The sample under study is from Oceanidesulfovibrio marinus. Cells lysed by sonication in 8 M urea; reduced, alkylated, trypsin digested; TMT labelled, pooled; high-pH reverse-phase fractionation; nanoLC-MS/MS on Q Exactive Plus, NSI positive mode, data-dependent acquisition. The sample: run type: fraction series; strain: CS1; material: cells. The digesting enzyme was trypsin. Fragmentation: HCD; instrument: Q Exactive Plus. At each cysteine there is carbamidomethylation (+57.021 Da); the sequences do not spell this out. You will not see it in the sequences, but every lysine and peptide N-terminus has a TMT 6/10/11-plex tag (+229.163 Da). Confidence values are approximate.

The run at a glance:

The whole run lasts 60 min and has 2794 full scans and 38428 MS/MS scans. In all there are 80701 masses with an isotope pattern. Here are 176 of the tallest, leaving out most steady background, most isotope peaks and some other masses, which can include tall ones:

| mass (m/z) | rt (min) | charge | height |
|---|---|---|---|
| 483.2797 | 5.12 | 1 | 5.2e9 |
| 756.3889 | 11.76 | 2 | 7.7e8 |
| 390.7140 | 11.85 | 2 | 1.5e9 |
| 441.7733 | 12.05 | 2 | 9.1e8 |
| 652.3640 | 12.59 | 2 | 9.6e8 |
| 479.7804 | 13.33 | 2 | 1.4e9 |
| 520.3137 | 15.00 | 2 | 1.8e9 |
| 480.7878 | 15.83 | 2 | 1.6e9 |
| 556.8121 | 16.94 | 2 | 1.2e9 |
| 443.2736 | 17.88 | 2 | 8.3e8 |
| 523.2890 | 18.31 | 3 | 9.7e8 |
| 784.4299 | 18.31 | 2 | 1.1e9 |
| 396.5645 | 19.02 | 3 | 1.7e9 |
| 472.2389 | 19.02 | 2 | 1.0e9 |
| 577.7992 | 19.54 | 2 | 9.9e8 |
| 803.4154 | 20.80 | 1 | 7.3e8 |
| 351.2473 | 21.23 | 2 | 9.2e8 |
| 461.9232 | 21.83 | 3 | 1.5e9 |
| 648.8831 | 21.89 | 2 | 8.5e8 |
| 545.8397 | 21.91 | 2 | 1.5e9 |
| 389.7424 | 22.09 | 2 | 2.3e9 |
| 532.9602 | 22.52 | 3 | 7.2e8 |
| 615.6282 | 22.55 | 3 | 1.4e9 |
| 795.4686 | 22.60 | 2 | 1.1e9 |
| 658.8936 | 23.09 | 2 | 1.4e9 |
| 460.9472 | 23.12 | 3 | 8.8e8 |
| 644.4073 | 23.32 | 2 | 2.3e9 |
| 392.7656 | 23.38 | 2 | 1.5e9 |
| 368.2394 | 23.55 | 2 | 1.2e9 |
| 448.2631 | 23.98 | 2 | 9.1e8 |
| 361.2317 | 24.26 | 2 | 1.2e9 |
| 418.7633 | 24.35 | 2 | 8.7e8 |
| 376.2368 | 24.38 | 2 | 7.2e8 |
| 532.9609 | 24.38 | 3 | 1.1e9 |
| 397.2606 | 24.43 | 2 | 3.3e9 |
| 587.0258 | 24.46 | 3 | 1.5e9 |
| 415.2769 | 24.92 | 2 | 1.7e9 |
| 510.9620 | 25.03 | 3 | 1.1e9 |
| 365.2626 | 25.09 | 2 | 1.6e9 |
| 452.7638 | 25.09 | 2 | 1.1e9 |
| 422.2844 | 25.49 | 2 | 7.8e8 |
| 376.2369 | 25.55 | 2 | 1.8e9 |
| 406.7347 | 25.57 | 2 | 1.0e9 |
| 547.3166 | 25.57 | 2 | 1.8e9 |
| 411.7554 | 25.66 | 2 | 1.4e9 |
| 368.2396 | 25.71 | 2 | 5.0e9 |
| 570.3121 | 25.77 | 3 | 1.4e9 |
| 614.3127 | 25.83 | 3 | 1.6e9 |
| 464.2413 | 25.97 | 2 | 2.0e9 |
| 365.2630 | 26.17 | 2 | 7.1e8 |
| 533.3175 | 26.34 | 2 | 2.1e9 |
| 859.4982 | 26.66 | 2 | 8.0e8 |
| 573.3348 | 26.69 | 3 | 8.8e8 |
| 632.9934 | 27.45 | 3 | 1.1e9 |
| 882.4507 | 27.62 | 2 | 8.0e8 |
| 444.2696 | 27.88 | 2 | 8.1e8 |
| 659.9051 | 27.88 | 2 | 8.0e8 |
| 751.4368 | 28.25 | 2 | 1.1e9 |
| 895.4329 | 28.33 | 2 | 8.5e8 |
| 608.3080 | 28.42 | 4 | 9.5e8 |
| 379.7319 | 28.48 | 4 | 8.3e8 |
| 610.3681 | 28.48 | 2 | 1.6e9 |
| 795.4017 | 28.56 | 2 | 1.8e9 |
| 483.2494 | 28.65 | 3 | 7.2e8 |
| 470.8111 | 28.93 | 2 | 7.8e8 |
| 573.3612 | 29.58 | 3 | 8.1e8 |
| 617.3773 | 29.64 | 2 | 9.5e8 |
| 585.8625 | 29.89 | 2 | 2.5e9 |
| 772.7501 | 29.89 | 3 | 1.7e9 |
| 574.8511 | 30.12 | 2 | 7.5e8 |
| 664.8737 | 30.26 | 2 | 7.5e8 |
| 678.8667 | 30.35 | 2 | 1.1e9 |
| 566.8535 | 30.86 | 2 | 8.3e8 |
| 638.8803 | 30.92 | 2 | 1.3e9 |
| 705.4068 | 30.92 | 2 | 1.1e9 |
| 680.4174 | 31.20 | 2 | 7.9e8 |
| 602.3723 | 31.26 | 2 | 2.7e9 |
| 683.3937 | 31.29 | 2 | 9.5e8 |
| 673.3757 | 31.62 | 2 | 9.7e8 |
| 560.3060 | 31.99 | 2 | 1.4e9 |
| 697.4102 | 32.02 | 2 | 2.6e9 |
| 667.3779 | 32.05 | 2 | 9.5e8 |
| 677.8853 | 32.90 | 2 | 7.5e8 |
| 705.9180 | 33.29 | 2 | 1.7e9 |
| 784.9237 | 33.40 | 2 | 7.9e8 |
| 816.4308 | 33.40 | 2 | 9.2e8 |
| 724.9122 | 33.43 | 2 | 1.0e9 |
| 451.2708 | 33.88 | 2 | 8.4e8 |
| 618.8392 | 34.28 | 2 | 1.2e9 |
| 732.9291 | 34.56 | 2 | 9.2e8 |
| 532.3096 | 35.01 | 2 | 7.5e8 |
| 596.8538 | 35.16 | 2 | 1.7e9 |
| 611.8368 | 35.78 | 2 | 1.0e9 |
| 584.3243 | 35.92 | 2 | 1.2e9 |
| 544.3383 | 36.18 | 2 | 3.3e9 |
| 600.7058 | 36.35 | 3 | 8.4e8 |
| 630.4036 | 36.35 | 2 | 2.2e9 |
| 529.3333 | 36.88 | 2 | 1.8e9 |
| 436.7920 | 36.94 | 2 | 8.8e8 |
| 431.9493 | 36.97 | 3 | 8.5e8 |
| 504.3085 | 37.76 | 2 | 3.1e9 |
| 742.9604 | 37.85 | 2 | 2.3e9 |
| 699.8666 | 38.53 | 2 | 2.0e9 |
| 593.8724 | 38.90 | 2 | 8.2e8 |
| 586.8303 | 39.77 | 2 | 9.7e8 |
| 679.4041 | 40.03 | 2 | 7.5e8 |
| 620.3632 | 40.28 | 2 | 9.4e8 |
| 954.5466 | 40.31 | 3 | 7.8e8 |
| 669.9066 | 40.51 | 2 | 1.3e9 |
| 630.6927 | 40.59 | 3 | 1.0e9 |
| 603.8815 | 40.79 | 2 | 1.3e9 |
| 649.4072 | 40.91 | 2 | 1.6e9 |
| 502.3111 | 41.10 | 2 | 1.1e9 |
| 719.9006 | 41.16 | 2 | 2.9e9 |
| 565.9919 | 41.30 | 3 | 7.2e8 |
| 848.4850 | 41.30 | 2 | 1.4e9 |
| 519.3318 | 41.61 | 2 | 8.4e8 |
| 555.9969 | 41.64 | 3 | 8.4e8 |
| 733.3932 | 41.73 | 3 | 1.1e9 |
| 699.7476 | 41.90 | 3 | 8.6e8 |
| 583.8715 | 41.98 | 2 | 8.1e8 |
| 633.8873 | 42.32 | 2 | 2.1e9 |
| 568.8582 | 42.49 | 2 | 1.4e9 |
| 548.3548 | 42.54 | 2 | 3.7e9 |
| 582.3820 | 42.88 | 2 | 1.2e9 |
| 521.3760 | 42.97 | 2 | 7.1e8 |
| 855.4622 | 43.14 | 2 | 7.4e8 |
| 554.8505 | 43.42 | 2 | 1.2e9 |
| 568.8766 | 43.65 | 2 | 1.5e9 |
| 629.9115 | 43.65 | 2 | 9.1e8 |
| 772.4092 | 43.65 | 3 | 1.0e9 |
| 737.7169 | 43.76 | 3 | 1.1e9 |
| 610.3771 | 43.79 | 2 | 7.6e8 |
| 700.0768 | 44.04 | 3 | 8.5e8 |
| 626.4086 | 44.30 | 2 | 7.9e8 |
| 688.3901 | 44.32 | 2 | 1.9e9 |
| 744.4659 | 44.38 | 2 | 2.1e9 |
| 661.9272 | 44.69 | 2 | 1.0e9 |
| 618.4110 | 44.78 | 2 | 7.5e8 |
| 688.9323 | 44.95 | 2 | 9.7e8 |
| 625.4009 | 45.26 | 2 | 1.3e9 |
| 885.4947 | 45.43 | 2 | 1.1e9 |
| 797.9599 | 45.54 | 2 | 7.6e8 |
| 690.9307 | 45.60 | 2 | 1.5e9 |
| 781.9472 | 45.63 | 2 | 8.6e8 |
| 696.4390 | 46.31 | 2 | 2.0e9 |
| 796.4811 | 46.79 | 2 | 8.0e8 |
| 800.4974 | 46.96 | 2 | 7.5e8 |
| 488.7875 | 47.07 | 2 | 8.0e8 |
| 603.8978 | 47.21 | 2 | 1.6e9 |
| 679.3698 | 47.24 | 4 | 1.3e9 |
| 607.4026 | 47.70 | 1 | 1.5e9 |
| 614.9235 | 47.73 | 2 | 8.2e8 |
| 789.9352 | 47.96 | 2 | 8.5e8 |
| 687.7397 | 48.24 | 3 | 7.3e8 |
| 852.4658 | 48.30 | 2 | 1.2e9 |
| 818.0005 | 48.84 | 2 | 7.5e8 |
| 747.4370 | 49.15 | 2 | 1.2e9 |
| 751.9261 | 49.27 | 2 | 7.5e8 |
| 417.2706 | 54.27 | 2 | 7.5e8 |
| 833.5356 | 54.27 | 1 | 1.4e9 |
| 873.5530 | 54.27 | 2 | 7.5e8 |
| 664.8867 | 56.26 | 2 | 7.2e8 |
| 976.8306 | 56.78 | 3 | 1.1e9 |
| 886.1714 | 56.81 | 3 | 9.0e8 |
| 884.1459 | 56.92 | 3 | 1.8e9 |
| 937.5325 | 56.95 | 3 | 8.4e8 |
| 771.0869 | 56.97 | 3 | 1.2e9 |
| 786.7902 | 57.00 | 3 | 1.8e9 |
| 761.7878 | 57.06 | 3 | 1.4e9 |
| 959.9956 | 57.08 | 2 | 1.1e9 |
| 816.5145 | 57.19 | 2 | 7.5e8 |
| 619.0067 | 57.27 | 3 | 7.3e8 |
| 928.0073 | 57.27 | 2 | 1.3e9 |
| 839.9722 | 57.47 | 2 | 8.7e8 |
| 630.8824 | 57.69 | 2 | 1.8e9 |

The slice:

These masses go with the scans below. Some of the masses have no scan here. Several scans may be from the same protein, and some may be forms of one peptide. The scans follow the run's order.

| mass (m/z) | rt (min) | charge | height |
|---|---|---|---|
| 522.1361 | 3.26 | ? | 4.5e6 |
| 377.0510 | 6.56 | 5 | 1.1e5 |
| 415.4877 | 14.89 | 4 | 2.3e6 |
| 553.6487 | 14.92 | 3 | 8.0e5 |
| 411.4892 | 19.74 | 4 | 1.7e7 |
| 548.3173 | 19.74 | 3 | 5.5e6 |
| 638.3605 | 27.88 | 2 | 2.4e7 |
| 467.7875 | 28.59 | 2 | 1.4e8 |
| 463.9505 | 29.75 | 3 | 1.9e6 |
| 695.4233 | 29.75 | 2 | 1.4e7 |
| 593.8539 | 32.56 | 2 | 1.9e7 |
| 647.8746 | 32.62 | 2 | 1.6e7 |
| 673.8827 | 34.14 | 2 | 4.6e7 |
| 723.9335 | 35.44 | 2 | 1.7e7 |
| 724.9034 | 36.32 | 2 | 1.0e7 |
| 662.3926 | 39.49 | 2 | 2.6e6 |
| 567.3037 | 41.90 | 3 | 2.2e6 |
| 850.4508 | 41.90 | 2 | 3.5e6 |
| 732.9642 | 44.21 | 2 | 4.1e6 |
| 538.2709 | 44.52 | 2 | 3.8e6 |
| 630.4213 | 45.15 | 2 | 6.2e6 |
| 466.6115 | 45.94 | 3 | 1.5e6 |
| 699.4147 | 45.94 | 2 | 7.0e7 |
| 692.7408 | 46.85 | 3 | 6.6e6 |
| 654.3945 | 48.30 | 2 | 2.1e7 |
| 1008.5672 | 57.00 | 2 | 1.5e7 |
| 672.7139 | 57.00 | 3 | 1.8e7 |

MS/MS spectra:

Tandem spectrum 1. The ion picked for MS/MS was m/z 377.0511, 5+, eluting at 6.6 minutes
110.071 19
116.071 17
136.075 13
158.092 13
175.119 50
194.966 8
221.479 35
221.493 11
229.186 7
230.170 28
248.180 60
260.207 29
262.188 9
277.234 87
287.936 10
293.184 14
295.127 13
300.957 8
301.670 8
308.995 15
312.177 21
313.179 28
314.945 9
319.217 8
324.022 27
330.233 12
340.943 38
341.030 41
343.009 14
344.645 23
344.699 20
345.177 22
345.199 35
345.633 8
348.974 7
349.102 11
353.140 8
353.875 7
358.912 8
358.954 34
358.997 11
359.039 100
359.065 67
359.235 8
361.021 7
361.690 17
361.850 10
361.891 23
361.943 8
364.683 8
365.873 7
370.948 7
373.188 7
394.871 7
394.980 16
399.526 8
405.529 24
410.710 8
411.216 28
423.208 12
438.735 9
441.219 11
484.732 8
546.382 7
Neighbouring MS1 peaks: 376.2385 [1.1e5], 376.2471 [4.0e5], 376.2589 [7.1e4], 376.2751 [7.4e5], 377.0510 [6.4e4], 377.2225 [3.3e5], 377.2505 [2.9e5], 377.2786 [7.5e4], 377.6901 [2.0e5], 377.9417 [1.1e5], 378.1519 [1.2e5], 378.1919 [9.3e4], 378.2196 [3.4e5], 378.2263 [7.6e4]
Possible peptides: not identified

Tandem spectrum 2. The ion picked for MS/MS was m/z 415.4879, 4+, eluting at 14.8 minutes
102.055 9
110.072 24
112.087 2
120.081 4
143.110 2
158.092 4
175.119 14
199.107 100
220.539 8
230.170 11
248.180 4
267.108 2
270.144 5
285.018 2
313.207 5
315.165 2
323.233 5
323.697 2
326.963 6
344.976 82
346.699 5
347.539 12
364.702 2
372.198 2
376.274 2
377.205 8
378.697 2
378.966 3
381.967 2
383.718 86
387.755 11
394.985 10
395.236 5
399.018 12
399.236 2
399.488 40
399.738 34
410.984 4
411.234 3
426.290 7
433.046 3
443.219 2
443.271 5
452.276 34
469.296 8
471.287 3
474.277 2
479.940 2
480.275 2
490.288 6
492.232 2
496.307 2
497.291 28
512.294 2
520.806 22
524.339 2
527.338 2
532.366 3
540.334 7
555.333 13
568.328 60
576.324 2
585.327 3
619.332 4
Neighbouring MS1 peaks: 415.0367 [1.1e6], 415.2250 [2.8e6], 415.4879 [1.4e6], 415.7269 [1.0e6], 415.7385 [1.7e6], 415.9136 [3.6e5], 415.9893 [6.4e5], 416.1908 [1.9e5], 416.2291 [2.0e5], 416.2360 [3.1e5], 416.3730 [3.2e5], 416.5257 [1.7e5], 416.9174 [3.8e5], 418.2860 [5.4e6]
Possible peptides:
1) M[Oxidation]LEHEELKR (99%)
Labelled peaks:
  102.055 immonium E
  110.072 immonium H
  112.087 immonium R-NH3
  158.092 y1-NH3
  175.119 y1
  230.170 tag ion
  323.233 y3++
  347.539 y6+++
  377.205 b1
  378.697 b4++
  387.755 y4++
  399.488 precursor-CH4SO++++
  399.738 precursor-CH4SO++++ iso1
  410.984 precursor-H2O++++
  411.234 precursor-NH3++++
  426.290 b2-CH4SO
  443.219 b5++
  443.271 y5-H2O++
  452.276 y5++
  490.288 b2
  512.294 y6-NH3++
  520.806 y6++
  555.333 b3-CH4SO
  576.324 y7-H2O++
  585.327 y7++
  619.332 b3

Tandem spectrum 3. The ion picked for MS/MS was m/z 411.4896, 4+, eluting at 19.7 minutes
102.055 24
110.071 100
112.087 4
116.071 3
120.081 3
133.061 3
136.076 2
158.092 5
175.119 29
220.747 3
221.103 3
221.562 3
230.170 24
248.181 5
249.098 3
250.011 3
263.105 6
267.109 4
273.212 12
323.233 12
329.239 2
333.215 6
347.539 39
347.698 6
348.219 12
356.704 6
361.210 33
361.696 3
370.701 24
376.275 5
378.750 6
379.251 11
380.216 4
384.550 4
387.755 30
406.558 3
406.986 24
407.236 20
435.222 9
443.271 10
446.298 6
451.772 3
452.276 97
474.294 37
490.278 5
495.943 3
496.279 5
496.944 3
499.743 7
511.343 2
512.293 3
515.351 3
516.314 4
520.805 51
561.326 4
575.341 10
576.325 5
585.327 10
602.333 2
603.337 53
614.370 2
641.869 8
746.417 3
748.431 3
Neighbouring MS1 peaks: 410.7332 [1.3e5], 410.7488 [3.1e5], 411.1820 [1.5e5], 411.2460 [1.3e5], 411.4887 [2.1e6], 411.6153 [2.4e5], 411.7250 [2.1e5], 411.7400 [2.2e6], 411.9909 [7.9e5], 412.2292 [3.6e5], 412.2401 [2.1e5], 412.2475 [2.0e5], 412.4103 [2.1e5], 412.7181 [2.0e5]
Relative to scan 2, the neutral mass is about 15.99 Da lighter. The peaks in common include that scan's y1, y3++, y4++, y5++, y6++, y6+++ and y7++. Moved by the same mass, divided by the ion's charge: scan 2's b1 to 361.210, b2 to 474.294, b3 to 603.337, b4++ to 370.701, b5++ to 435.222.
Possible peptides:
1) MLEHEELKR (99%)
Labelled peaks:
  102.055 immonium E
  110.071 immonium H
  112.087 immonium R-NH3
  158.092 y1-NH3
  175.119 y1
  230.170 tag ion
  249.098 int. EH-H2O
  267.109 int. EH
  323.233 y3++
  333.215 a1
  347.539 y6+++
  361.210 b1
  361.696 b4-H2O++
  370.701 b4++
  378.750 y4-H2O++
  387.755 y4++
  406.986 precursor-H2O++++
  407.236 precursor-NH3++++
  435.222 b5++
  443.271 y5-H2O++
  446.298 a2
  452.276 y5++
  474.294 b2
  490.278 b8+++
  499.743 b6++
  512.293 y6-NH3++
  515.351 y2-NH3
  520.805 y6++
  575.341 a3
  576.325 y7-H2O++
  585.327 y7++
  603.337 b3
  641.869 y8++

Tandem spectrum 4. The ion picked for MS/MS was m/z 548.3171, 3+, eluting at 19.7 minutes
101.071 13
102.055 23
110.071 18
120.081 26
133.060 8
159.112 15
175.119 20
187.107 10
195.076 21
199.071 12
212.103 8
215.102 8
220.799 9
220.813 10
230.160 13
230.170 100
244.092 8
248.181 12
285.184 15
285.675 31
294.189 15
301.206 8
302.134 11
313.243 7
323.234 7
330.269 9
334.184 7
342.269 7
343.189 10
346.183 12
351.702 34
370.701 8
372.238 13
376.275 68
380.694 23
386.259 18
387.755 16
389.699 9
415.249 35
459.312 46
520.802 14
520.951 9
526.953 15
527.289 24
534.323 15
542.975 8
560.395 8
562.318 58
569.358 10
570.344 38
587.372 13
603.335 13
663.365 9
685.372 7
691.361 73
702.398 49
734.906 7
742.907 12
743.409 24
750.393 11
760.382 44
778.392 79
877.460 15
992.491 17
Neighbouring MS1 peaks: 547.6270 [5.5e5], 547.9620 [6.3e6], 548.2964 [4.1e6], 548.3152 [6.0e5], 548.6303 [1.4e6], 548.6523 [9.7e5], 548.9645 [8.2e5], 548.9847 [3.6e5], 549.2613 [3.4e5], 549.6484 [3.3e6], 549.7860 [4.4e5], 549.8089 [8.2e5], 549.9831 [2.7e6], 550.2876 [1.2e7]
Same neutral mass as scan 3, in a different charge state and at about the same time. The peaks in common include scan 3's b3, b4++, y1, y3++, y4++ and y6++.
Possible peptides:
1) MLEHEELKR (90%)
Labelled peaks:
  102.055 immonium E
  110.071 immonium H
  175.119 y1
  230.170 tag ion
  323.234 y3++
  370.701 b4++
  387.755 y4++
  520.802 y6++
  603.335 b3
  734.906 b8++

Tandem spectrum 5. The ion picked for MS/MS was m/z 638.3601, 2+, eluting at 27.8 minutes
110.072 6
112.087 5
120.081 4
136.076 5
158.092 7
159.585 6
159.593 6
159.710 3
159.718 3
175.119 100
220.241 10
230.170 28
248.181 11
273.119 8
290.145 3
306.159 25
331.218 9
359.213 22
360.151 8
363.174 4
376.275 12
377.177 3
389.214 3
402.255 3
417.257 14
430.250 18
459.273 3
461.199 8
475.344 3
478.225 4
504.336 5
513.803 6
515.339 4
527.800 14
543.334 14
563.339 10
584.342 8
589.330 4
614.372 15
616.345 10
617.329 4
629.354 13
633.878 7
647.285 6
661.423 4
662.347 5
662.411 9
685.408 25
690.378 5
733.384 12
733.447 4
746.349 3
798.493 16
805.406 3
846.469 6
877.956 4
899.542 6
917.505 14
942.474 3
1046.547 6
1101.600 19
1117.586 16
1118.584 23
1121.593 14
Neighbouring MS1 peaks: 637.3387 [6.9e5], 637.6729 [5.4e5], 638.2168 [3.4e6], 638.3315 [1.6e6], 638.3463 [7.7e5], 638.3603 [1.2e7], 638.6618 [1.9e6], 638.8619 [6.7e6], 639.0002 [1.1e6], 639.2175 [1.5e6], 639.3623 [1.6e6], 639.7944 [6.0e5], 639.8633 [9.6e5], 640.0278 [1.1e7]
Possible peptides:
1) EAIAAITSDR (99%)
Labelled peaks:
  112.087 immonium R-NH3
  158.092 y1-NH3
  175.119 y1
  230.170 tag ion
  273.119 y2-NH3
  290.145 y2
  331.218 a1
  359.213 b1
  360.151 y3-NH3
  377.177 y3
  402.255 a2
  430.250 b2
  461.199 y4-NH3
  478.225 y4
  515.339 a3
  543.334 b3
  614.372 b4
  629.354 precursor-H2O++
  662.347 y6
  685.408 b5
  733.384 y7
  798.493 b6
  846.469 y8
  899.542 b7
  917.505 y9
  1101.600 b9

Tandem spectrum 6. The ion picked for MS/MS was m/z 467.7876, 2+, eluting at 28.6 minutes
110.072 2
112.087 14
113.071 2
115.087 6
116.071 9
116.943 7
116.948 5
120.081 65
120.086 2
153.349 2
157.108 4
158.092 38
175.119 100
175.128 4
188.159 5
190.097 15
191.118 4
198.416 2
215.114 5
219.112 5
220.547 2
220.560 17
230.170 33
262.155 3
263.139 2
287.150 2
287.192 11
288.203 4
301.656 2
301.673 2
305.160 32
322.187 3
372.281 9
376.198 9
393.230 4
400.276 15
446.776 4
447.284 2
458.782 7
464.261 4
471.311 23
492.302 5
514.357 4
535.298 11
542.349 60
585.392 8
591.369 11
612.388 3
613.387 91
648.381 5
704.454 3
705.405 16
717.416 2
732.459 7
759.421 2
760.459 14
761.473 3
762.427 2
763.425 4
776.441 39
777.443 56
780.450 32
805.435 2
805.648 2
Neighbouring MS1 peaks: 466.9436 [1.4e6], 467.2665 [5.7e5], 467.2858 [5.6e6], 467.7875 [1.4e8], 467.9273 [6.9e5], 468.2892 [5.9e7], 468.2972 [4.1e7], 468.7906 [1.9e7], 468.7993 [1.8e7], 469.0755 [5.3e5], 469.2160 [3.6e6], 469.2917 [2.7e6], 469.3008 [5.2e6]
Possible peptides:
1) GIAAAFR (99%)
Labelled peaks:
  112.087 immonium R-NH3
  120.081 immonium F
  157.108 y1-H2O
  158.092 y1-NH3
  175.119 y1
  191.118 int. AF-CO
  219.112 int. AF
  230.170 tag ion
  287.192 b1
  305.160 y2-NH3
  322.187 y2
  372.281 a2
  376.198 y3-NH3
  400.276 b2
  458.782 precursor-H2O++
  464.261 y4
  471.311 b3
  514.357 a4
  535.298 y5
  542.349 b4
  585.392 a5
  613.387 b5
  648.381 y6
  732.459 a6
  760.459 b6

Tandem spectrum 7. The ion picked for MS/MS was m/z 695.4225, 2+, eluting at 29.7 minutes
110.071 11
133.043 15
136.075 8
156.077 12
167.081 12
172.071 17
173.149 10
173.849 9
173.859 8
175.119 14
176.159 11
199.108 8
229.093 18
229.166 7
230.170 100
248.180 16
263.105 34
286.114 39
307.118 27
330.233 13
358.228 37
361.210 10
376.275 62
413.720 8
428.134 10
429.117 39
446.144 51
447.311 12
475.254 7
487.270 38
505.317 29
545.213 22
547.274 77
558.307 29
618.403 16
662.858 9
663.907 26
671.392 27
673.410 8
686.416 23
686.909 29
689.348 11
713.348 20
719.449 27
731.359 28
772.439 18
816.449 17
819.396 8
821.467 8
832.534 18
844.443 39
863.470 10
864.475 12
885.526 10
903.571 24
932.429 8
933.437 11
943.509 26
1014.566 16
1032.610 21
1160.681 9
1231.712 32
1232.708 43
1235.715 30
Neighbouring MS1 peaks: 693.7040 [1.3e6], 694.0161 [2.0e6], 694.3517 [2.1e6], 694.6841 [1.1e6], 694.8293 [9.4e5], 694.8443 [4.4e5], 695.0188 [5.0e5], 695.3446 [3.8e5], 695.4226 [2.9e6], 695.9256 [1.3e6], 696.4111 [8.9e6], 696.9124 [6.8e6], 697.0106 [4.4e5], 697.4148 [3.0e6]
Possible peptides:
1) QEALTIEK (99%)
Labelled peaks:
  230.170 tag ion
  330.233 a1
  358.228 b1
  376.275 y1
  487.270 b2
  505.317 y2
  558.307 b3
  618.403 y3
  671.392 b4
  686.416 precursor-H2O++
  686.909 precursor-NH3++
  719.449 y4
  772.439 b5
  832.534 y5
  885.526 b6
  903.571 y6
  1014.566 b7
  1032.610 y7

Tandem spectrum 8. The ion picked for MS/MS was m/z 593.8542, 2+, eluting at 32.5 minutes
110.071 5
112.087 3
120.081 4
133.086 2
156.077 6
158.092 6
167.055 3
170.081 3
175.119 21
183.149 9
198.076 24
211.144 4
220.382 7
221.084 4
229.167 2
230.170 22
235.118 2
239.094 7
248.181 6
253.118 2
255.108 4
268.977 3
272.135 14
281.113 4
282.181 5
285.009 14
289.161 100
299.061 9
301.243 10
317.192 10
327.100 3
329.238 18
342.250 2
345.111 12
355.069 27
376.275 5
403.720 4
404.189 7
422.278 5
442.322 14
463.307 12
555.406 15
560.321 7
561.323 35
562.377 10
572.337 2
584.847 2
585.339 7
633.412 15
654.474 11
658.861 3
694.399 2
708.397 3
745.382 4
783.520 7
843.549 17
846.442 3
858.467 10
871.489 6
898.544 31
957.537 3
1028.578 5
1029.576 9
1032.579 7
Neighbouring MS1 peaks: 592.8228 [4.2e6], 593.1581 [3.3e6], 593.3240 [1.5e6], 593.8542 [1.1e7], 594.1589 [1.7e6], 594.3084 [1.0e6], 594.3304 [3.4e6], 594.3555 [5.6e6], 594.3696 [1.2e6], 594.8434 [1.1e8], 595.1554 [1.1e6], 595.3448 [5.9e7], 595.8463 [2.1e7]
Possible peptides:
1) VLLVEDNR (99%)
Labelled peaks:
  112.087 immonium R-NH3
  158.092 y1-NH3
  175.119 y1
  230.170 tag ion
  272.135 y2-NH3
  289.161 y2
  301.243 a1
  329.238 b1
  404.189 y3
  442.322 b2
  555.406 b3
  584.847 precursor-H2O++
  585.339 precursor-NH3++
  654.474 b4
  745.382 y6
  783.520 b5
  858.467 y7
  898.544 b6

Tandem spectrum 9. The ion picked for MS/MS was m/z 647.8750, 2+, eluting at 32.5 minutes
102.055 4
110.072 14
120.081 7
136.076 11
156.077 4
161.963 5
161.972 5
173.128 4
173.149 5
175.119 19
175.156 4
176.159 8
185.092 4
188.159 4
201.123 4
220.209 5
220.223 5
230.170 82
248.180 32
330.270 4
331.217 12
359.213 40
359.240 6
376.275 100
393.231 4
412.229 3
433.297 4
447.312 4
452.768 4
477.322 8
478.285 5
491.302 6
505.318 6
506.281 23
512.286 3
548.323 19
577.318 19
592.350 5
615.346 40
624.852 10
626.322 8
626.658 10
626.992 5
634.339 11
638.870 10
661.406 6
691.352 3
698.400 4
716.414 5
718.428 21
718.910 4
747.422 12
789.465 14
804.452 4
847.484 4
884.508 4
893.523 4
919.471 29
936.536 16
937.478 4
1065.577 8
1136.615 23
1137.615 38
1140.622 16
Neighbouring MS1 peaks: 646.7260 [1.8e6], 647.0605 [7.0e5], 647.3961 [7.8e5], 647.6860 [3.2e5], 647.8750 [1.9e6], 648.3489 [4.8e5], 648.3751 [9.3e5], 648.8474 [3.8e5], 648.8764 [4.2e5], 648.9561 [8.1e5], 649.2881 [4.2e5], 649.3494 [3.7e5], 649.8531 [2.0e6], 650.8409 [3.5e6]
Possible peptides:
1) EFAGLGDK (99%)
Labelled peaks:
  102.055 immonium E
  120.081 immonium F
  230.170 tag ion
  331.217 a1
  359.213 b1
  376.275 y1
  478.285 a2
  491.302 y2
  506.281 b2
  548.323 y3
  577.318 b3
  634.339 b4
  638.870 precursor-H2O++
  661.406 y4
  718.428 y5
  747.422 b5
  789.465 y6
  804.452 b6
  919.471 b7
  936.536 y7

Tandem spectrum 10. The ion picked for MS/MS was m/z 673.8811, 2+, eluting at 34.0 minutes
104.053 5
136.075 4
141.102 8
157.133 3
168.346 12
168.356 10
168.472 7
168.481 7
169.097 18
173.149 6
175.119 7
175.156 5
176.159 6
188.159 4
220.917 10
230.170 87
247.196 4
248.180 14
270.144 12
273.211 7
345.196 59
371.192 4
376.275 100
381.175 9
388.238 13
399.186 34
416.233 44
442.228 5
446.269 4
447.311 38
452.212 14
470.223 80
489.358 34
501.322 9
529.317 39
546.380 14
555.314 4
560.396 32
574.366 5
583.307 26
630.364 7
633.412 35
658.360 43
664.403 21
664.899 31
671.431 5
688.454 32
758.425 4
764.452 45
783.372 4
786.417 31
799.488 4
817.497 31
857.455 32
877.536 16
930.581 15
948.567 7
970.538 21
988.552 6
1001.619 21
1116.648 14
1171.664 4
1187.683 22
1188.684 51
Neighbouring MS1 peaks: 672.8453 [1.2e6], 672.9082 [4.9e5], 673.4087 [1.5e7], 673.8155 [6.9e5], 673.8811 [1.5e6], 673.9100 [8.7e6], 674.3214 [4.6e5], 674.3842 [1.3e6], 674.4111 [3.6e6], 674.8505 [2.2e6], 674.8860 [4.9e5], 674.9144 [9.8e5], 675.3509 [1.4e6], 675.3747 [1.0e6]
Possible peptides: unknown
Part of the spectrum fits: DALEQALK (2+, m/z 673.41): y1 376.275, b2 416.233, y2 489.358, b3 529.317, y3 560.396, b4 658.360, y4 688.454, b5 786.417, y5 817.497, b6 857.455, y6 930.581, b7 970.538, y7 1001.619

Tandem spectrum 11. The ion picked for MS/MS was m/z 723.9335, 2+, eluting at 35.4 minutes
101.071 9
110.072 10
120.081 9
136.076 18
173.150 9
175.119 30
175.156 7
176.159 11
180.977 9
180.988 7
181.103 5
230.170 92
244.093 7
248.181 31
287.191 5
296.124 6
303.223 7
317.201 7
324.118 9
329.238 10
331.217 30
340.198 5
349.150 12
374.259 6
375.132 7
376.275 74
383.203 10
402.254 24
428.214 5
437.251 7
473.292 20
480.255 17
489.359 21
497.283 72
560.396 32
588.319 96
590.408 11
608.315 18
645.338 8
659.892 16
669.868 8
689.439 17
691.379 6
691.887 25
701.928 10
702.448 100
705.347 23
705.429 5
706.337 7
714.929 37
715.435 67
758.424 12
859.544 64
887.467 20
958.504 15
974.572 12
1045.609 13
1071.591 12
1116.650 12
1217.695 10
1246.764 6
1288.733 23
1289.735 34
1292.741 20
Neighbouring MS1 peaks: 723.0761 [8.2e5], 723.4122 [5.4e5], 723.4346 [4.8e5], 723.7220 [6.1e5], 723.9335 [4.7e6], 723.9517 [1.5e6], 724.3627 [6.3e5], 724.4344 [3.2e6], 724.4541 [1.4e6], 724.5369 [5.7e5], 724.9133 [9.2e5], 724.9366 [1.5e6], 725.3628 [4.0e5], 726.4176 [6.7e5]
Possible peptides:
1) TAADGLEALK (99%)
Labelled peaks:
  230.170 tag ion
  244.093 int. ADG
  303.223 a1
  331.217 b1
  374.259 a2
  376.275 y1
  402.254 b2
  473.292 b3
  489.359 y2
  560.396 y3
  588.319 b4
  645.338 b5
  689.439 y4
  714.929 precursor-H2O++
  758.424 b6
  859.544 y6
  887.467 b7
  958.504 b8
  974.572 y7
  1045.609 y8
  1071.591 b9
  1116.650 y9

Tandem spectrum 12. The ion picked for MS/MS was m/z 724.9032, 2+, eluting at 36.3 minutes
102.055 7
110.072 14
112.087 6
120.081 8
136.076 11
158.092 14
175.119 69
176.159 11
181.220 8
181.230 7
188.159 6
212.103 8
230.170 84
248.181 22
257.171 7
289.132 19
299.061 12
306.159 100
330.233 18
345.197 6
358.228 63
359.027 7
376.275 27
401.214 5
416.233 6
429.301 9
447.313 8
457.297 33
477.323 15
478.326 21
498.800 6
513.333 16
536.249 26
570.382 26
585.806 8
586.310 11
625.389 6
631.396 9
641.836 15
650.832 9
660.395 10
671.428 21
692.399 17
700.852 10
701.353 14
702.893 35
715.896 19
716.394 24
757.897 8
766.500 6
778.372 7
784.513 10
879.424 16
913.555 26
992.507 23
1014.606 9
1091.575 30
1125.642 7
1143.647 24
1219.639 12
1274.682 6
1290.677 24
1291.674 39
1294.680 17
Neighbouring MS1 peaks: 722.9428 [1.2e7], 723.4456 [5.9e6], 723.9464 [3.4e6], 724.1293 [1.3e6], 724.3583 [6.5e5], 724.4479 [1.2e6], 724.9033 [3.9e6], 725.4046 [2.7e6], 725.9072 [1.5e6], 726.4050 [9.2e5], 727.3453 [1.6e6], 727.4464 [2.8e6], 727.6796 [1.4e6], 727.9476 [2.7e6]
Possible peptides:
1) QVLTLETEMR (99%)
Labelled peaks:
  102.055 immonium E
  112.087 immonium R-NH3
  158.092 y1-NH3
  175.119 y1
  230.170 tag ion
  289.132 y2-NH3
  306.159 y2
  330.233 a1
  358.228 b1
  429.301 a2
  457.297 b2
  536.249 y4
  570.382 b3
  671.428 b4
  715.896 precursor-H2O++
  716.394 precursor-NH3++
  766.500 b5-H2O
  778.372 y6
  784.513 b5
  879.424 y7
  913.555 b6
  992.507 y8
  1014.606 b7
  1091.575 y9
  1125.642 b8-H2O
  1143.647 b8
  1274.682 b9

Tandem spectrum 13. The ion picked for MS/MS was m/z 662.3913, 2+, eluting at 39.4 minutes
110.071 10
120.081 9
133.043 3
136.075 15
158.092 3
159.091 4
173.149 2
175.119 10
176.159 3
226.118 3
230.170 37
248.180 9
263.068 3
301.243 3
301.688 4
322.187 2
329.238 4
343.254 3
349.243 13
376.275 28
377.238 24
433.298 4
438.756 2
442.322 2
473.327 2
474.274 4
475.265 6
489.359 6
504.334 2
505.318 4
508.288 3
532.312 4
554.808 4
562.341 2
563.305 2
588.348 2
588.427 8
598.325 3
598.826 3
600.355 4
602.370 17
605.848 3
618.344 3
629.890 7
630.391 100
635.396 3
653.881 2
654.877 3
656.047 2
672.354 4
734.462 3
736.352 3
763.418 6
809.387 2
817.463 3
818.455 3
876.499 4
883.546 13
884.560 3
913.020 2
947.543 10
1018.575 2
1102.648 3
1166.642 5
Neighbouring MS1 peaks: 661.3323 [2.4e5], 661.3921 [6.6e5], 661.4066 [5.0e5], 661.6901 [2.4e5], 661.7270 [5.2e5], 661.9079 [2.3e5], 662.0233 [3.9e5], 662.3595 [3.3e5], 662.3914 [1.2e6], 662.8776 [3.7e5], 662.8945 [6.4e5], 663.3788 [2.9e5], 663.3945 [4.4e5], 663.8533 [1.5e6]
Possible peptides:
1) FPM[Oxidation]DVIK (95%)
Labelled peaks:
  120.081 immonium F
  230.170 tag ion
  349.243 a1
  376.275 y1
  377.238 b1
  474.274 y6++
  489.359 y2
  588.427 y3
  630.391 precursor-CH4SO++
  653.881 precursor-NH3++
  672.354 b4-CH4SO
  736.352 b4
  883.546 y6-CH4SO
  947.543 y6
Likely also present: IQEYLAAM[Oxidation]DTPEK (3+, m/z 661.69): y2 505.318, b3 600.355, y3 602.370, b4 763.418, b5 876.499, b7 1018.575

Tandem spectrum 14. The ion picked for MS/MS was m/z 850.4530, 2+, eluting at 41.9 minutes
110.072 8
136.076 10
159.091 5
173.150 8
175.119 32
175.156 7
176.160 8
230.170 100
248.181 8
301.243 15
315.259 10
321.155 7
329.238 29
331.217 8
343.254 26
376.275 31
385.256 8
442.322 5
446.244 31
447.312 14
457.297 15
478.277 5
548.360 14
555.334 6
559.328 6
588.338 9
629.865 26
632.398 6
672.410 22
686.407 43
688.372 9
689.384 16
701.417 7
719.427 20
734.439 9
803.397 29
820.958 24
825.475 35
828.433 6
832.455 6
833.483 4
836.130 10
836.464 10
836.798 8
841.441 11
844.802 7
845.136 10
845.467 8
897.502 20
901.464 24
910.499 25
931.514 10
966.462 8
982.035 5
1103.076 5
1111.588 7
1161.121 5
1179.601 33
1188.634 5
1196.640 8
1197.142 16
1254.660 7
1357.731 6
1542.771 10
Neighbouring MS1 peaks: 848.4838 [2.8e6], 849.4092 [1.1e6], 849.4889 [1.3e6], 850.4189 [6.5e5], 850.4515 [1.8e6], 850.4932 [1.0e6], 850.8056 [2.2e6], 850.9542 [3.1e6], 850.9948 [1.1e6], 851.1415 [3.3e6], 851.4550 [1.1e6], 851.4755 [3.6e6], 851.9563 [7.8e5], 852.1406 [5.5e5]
Possible peptides:
1) TDLEDYWTAK (99%)
Labelled peaks:
  136.076 immonium Y
  159.091 immonium W
  230.170 tag ion
  331.217 b1
  376.275 y1
  446.244 b2
  447.312 y2
  548.360 y3
  559.328 b3
  688.372 b4
  734.439 y4
  803.397 b5
  841.441 precursor-H2O++
  897.502 y5
  966.462 b6
  1254.660 y8
Likely also present: VQMTPDKLPGDITGTSIYR (3+, m/z 850.81): y1 175.119, b2 457.297, b3 588.338, b4 689.384, b6 901.464, y8 910.499, y11 1179.601

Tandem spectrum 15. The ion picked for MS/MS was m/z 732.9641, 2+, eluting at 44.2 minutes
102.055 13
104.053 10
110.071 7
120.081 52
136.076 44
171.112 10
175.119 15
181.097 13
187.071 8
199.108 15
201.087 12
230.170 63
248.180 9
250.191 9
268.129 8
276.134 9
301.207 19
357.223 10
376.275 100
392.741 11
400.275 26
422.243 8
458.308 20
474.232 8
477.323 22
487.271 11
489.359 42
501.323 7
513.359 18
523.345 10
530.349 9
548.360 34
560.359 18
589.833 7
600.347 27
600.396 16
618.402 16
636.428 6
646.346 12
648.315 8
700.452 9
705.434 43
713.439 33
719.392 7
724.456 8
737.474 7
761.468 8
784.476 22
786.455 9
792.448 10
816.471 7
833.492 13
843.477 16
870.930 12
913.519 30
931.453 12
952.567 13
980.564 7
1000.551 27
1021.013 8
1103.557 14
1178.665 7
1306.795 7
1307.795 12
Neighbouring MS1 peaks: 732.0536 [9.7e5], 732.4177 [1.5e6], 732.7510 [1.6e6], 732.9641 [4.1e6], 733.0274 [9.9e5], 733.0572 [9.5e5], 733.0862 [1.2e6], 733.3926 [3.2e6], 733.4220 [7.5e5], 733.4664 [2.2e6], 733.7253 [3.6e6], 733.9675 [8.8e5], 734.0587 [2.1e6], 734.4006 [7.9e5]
Possible peptides:
1) AVISQTLFK (99%)
Labelled peaks:
  120.081 immonium F
  230.170 tag ion
  301.207 b1
  376.275 y1
  400.275 b2
  513.359 b3
  523.345 y2
  600.396 b4
  636.428 y3
  724.456 precursor-NH3++
  737.474 y4
  952.567 y6

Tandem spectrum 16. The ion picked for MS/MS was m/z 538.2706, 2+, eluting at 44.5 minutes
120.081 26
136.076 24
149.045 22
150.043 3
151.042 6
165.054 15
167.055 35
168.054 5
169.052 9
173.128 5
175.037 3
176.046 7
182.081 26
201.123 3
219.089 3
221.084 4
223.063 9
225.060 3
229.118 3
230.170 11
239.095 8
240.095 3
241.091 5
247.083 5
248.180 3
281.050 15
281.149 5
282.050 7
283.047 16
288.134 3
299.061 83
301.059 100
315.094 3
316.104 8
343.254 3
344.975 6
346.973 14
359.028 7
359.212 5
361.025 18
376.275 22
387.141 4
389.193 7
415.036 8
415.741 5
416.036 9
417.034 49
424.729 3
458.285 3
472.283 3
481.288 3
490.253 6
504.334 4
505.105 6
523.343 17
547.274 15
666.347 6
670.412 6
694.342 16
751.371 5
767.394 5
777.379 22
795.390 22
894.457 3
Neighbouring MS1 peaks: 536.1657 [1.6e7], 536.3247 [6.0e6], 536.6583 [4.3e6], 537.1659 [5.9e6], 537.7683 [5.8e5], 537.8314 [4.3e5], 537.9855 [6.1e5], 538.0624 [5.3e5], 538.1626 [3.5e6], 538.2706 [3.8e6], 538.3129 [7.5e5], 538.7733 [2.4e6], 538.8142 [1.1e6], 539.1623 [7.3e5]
Possible peptides:
1) EMGFTVY (99%)
Labelled peaks:
  120.081 immonium F
  136.076 immonium Y
  182.081 y1
  230.170 tag ion
  281.149 y2
  359.212 b1
  490.253 b2
  547.274 b3
  666.347 a4
  694.342 b4
  767.394 a5
  777.379 b5-H2O
  795.390 b5
  894.457 b6

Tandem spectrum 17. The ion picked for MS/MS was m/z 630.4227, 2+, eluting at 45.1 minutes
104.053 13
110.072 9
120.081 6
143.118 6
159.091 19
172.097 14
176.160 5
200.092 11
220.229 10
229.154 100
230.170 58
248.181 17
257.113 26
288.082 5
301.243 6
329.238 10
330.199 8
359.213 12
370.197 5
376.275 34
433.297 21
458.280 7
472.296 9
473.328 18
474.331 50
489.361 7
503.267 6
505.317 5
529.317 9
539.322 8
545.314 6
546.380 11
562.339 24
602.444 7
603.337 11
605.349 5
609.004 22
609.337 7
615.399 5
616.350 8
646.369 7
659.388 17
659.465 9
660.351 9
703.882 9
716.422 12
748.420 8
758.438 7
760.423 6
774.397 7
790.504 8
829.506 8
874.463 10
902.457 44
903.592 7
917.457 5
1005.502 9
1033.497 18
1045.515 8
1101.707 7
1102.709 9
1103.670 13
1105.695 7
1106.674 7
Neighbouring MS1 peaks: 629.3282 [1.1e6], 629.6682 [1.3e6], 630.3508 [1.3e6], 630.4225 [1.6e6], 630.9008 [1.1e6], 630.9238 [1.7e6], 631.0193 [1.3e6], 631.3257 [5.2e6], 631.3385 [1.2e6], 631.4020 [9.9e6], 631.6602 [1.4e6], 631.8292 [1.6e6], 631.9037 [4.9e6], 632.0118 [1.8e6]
Possible peptides:
1) VESILLK (90%)
Labelled peaks:
  230.170 tag ion
  301.243 a1
  329.238 b1
  376.275 y1
  458.280 b2
  489.361 y2
  545.314 b3
  602.444 y3
Likely also present: ELMLIGK (2+, m/z 631.40): y2 433.297, b2 472.296, y3 546.380, b3 603.337, y4 659.465, b4 716.422, y5 790.504, b5 829.506, y6 903.592

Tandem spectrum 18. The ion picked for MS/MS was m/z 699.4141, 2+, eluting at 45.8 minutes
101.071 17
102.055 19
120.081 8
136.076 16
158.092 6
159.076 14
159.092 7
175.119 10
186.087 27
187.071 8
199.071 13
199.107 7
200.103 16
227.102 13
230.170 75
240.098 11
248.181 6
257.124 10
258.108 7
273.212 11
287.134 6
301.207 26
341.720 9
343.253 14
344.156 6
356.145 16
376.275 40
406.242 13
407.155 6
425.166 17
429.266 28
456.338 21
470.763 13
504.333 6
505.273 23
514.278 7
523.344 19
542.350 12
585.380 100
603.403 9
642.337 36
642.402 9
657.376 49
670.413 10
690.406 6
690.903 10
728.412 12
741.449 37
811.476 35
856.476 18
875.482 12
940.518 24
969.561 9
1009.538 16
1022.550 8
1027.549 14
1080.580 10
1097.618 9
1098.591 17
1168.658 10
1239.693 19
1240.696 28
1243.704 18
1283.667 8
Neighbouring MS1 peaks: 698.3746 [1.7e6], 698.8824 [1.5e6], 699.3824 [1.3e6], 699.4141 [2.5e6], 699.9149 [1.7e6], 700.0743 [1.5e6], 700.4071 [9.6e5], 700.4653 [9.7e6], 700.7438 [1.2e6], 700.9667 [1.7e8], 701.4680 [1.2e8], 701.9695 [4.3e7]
Possible peptides:
1) AQIDAFFK (99%)
Labelled peaks:
  101.071 immonium Q
  120.081 immonium F
  230.170 tag ion
  273.212 a1
  301.207 b1
  376.275 y1
  429.266 b2
  523.344 y2
  542.350 b3
  657.376 b4
  670.413 y3
  690.406 precursor-H2O++
  690.903 precursor-NH3++
  728.412 b5
  741.449 y4
  856.476 y5
  875.482 b6
  969.561 y6
  1022.550 b7
  1097.618 y7

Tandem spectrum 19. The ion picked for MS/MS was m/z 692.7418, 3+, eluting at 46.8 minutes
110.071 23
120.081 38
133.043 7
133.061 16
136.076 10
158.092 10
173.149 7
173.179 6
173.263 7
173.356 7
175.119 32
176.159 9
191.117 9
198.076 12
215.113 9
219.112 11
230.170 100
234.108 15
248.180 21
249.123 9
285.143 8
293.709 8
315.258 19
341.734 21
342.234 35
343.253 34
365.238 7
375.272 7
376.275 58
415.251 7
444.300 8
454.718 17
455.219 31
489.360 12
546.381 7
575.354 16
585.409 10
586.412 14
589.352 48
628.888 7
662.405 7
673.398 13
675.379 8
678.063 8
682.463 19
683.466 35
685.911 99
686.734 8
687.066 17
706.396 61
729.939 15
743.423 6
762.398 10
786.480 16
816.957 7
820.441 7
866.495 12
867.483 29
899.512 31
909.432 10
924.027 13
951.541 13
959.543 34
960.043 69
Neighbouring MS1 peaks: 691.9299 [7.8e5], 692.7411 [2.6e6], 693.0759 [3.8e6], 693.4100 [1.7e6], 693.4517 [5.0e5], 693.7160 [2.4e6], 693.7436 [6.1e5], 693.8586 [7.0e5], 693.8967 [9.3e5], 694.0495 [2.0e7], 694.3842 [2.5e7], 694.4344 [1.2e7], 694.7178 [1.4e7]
Possible peptides:
1) ITFDNKPALLCIGR (99%)
Labelled peaks:
  120.081 immonium F
  133.043 immonium C(cam)
  158.092 y1-NH3
  175.119 y1
  215.113 y2-NH3
  230.170 tag ion
  249.123 int. TF
  315.258 a1
  343.253 b1
  444.300 b2
  589.352 b6++
  628.888 y9++
  673.398 b8++
  685.911 y10++
  686.734 precursor-H2O+++
  687.066 precursor-NH3+++
  706.396 b4
  729.939 b9++
  743.423 y11++
  786.480 b10++
  816.957 y12++
  820.441 b5
  866.495 b11++
  867.483 y13++
  899.512 y8
  951.541 b13++

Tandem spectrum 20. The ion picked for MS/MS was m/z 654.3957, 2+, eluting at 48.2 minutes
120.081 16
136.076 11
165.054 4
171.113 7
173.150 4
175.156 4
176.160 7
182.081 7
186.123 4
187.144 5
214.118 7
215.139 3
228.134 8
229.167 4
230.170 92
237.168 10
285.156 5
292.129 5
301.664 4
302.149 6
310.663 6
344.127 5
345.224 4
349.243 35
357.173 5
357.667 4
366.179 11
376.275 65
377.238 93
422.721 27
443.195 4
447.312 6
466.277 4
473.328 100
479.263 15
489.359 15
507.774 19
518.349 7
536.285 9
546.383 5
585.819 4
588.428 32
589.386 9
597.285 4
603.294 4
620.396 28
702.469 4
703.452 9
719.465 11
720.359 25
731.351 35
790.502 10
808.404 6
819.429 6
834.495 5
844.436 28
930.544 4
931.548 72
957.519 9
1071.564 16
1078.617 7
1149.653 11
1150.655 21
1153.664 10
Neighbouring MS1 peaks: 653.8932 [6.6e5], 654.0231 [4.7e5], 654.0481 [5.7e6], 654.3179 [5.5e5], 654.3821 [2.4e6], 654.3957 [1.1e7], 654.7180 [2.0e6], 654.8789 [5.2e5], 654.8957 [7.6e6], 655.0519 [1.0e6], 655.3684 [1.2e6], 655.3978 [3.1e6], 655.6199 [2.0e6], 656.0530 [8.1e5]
Relative to scan 13, this peptide measures about 15.99 Da lighter. Shared peaks include that scan's b1, y1, y2 and y3. Moved by the same mass, divided by the ion's charge: that scan's b4 to 720.359, y6 to 931.548, y6++ to 466.277.
Possible peptides:
1) FPMDVIK (99%)
Labelled peaks:
  120.081 immonium F
  230.170 tag ion
  344.127 int. PMD
  349.243 a1
  376.275 y1
  377.238 b1
  443.195 int. PMDV
  466.277 y6++
  489.359 y2
  588.428 y3
  703.452 y4
  720.359 b4
  819.429 b5
  834.495 y5
  931.548 y6
Likely also present: DSNGQLLGGVAVFPK (3+, m/z 654.05): y2 473.328, b4 603.294, y3 620.396, y4 719.465, b5 731.351, y5 790.502, b6 844.436, b7 957.519, b9 1071.564

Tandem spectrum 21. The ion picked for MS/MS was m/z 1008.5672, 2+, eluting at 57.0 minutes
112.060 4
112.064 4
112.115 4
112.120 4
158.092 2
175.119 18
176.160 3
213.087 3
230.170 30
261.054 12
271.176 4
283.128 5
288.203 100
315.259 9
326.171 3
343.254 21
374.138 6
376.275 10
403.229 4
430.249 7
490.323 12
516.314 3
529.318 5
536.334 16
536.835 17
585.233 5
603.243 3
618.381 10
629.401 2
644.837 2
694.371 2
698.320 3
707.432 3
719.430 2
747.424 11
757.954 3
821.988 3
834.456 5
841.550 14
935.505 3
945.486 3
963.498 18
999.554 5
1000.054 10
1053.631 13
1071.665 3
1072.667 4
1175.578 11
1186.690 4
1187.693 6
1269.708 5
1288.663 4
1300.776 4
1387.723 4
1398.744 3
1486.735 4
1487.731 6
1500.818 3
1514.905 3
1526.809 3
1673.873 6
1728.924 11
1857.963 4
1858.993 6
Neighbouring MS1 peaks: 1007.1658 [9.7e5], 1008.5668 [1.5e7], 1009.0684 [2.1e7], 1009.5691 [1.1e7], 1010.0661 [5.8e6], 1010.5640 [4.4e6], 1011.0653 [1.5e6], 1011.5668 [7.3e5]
Possible peptides:
1) LFQESEPDIVLLDLR (99%)
Labelled peaks:
  158.092 y1-NH3
  175.119 y1
  213.087 int. PD
  230.170 tag ion
  271.176 y2-NH3
  288.203 y2
  315.259 a1
  326.171 int. PDI
  343.254 b1
  403.229 y3
  490.323 b2
  516.314 y4
  618.381 b3
  629.401 y5
  719.430 a4
  747.424 b4
  834.456 b5
  841.550 y7
  935.505 a6
  945.486 b6-H2O
  963.498 b6
  999.554 precursor-H2O++
  1000.054 precursor-NH3++
  1053.631 y9
  1175.578 b8
  1269.708 y11
  1288.663 b9
  1387.723 b10
  1398.744 y12
  1500.818 b11
  1526.809 y13
  1673.873 y14
  1728.924 b13

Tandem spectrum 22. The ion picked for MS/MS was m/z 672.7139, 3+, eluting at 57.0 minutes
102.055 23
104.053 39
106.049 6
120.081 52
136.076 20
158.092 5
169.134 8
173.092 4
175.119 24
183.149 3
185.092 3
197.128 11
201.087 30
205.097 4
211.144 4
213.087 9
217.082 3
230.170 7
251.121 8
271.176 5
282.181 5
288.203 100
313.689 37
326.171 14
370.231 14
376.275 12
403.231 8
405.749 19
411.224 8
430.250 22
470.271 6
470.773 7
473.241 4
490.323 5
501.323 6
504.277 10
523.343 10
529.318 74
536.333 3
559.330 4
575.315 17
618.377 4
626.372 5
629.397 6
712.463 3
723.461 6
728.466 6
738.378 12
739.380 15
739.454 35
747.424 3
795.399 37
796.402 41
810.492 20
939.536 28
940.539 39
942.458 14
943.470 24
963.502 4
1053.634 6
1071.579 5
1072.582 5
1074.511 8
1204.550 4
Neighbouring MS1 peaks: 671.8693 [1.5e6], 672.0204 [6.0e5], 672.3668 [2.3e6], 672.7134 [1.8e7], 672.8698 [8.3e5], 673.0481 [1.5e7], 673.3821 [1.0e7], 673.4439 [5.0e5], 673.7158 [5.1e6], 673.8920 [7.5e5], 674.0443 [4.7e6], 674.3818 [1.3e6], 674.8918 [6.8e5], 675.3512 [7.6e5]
Same neutral mass as scan 21, at another charge and at about the same time. Recurring here: that scan's b3, b4, b6, y1, y2, y3, y5 and y9.
Possible peptides:
1) LFQESEPDIVLLDLR (99%)
Labelled peaks:
  102.055 immonium E
  120.081 immonium F
  158.092 y1-NH3
  175.119 y1
  230.170 tag ion
  271.176 y2-NH3
  288.203 y2
  326.171 int. PDI
  403.231 y3
  490.323 b2
  618.377 b3
  629.397 y5
  728.466 y6
  747.424 b4
  963.502 b6
  1053.634 y9

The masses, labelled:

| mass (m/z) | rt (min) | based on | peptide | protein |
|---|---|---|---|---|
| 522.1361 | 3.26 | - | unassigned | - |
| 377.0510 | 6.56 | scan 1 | unassigned | - |
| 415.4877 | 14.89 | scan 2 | M[Oxidation]LEHEELKR | Type IV pili twitching motility protein PilT (A0A6P1ZDP4) |
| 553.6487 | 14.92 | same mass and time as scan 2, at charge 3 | M[Oxidation]LEHEELKR | Type IV pili twitching motility protein PilT (A0A6P1ZDP4) |
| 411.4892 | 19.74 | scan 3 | MLEHEELKR | Type IV pili twitching motility protein PilT (A0A6P1ZDP4) |
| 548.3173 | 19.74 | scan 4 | MLEHEELKR | Type IV pili twitching motility protein PilT (A0A6P1ZDP4) |
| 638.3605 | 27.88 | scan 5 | EAIAAITSDR | histidine kinase (A0ABX6NLI4) |
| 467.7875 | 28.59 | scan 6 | GIAAAFR | Type IV pili twitching motility protein PilT (A0A6P1ZDP4) |
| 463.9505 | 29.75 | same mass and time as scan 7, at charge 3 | QEALTIEK | histidine kinase (A0ABX6NLI4) |
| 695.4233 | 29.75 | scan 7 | QEALTIEK | histidine kinase (A0ABX6NLI4) |
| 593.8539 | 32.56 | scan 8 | VLLVEDNR | histidine kinase (A0ABX6NLI4) |
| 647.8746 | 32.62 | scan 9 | EFAGLGDK | Two-component system response regulator (A0A6P1ZHB4) |
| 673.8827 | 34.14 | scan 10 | unassigned | - |
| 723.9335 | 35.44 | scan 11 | TAADGLEALK | histidine kinase (A0ABX6NLI4) |
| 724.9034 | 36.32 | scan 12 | QVLTLETEMR | Two-component system response regulator (A0A6P1ZHB4) |
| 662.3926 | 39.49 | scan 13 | FPM[Oxidation]DVIK | Two-component system response regulator (A0A6P1ZHB4) |
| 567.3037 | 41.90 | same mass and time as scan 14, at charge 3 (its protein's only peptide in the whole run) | TDLEDYWTAK | Helix-turn-helix domain-containing protein (A0ABX6NJ62) (rests on one peptide) |
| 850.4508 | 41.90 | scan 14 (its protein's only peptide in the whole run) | TDLEDYWTAK | Helix-turn-helix domain-containing protein (A0ABX6NJ62) (rests on one peptide) |
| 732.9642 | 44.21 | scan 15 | AVISQTLFK | Type IV pili twitching motility protein PilT (A0A6P1ZDP4) |
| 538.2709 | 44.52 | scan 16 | EMGFTVY | Two-component system response regulator (A0A6P1ZHB4) |
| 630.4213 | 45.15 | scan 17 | VESILLK | histidine kinase (A0ABX6NLI4) |
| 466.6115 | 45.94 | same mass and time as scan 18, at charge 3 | AQIDAFFK | Type IV pili twitching motility protein PilT (A0A6P1ZDP4) |
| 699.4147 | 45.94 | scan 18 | AQIDAFFK | Type IV pili twitching motility protein PilT (A0A6P1ZDP4) |
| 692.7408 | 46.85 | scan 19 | ITFDNKPALLCIGR | histidine kinase (A0ABX6NLI4) |
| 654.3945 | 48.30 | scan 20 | FPMDVIK | Two-component system response regulator (A0A6P1ZHB4) |
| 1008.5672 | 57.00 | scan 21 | LFQESEPDIVLLDLR | Two-component system response regulator (A0A6P1ZHB4) |
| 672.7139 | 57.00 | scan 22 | LFQESEPDIVLLDLR | Two-component system response regulator (A0A6P1ZHB4) |

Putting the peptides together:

- Scans 2, 3, 4, 6, 15 and 18: 4 peptides of Type IV pili twitching motility protein PilT (DQK91_14975, A0A6P1ZDP4). These scans cover residues 2-9, 42-50, 92-98 and 263-271 of its 364 residues.
- Scans 5, 7, 8, 11, 17 and 19: 6 peptides of histidine kinase (E8L03_20150, A0ABX6NLI4). These scans cover residues 276-289, 297-303, 586-593, 612-621, 697-706 and 792-799 of its 833 residues.
- Scans 9, 12, 13, 16, 20, 21 and 22: 5 peptides of Two-component system response regulator (DQK91_14690, A0A6P1ZHB4). These scans cover residues 44-58, 192-199, 467-476, 487-493 and 652-658 of its 749 residues.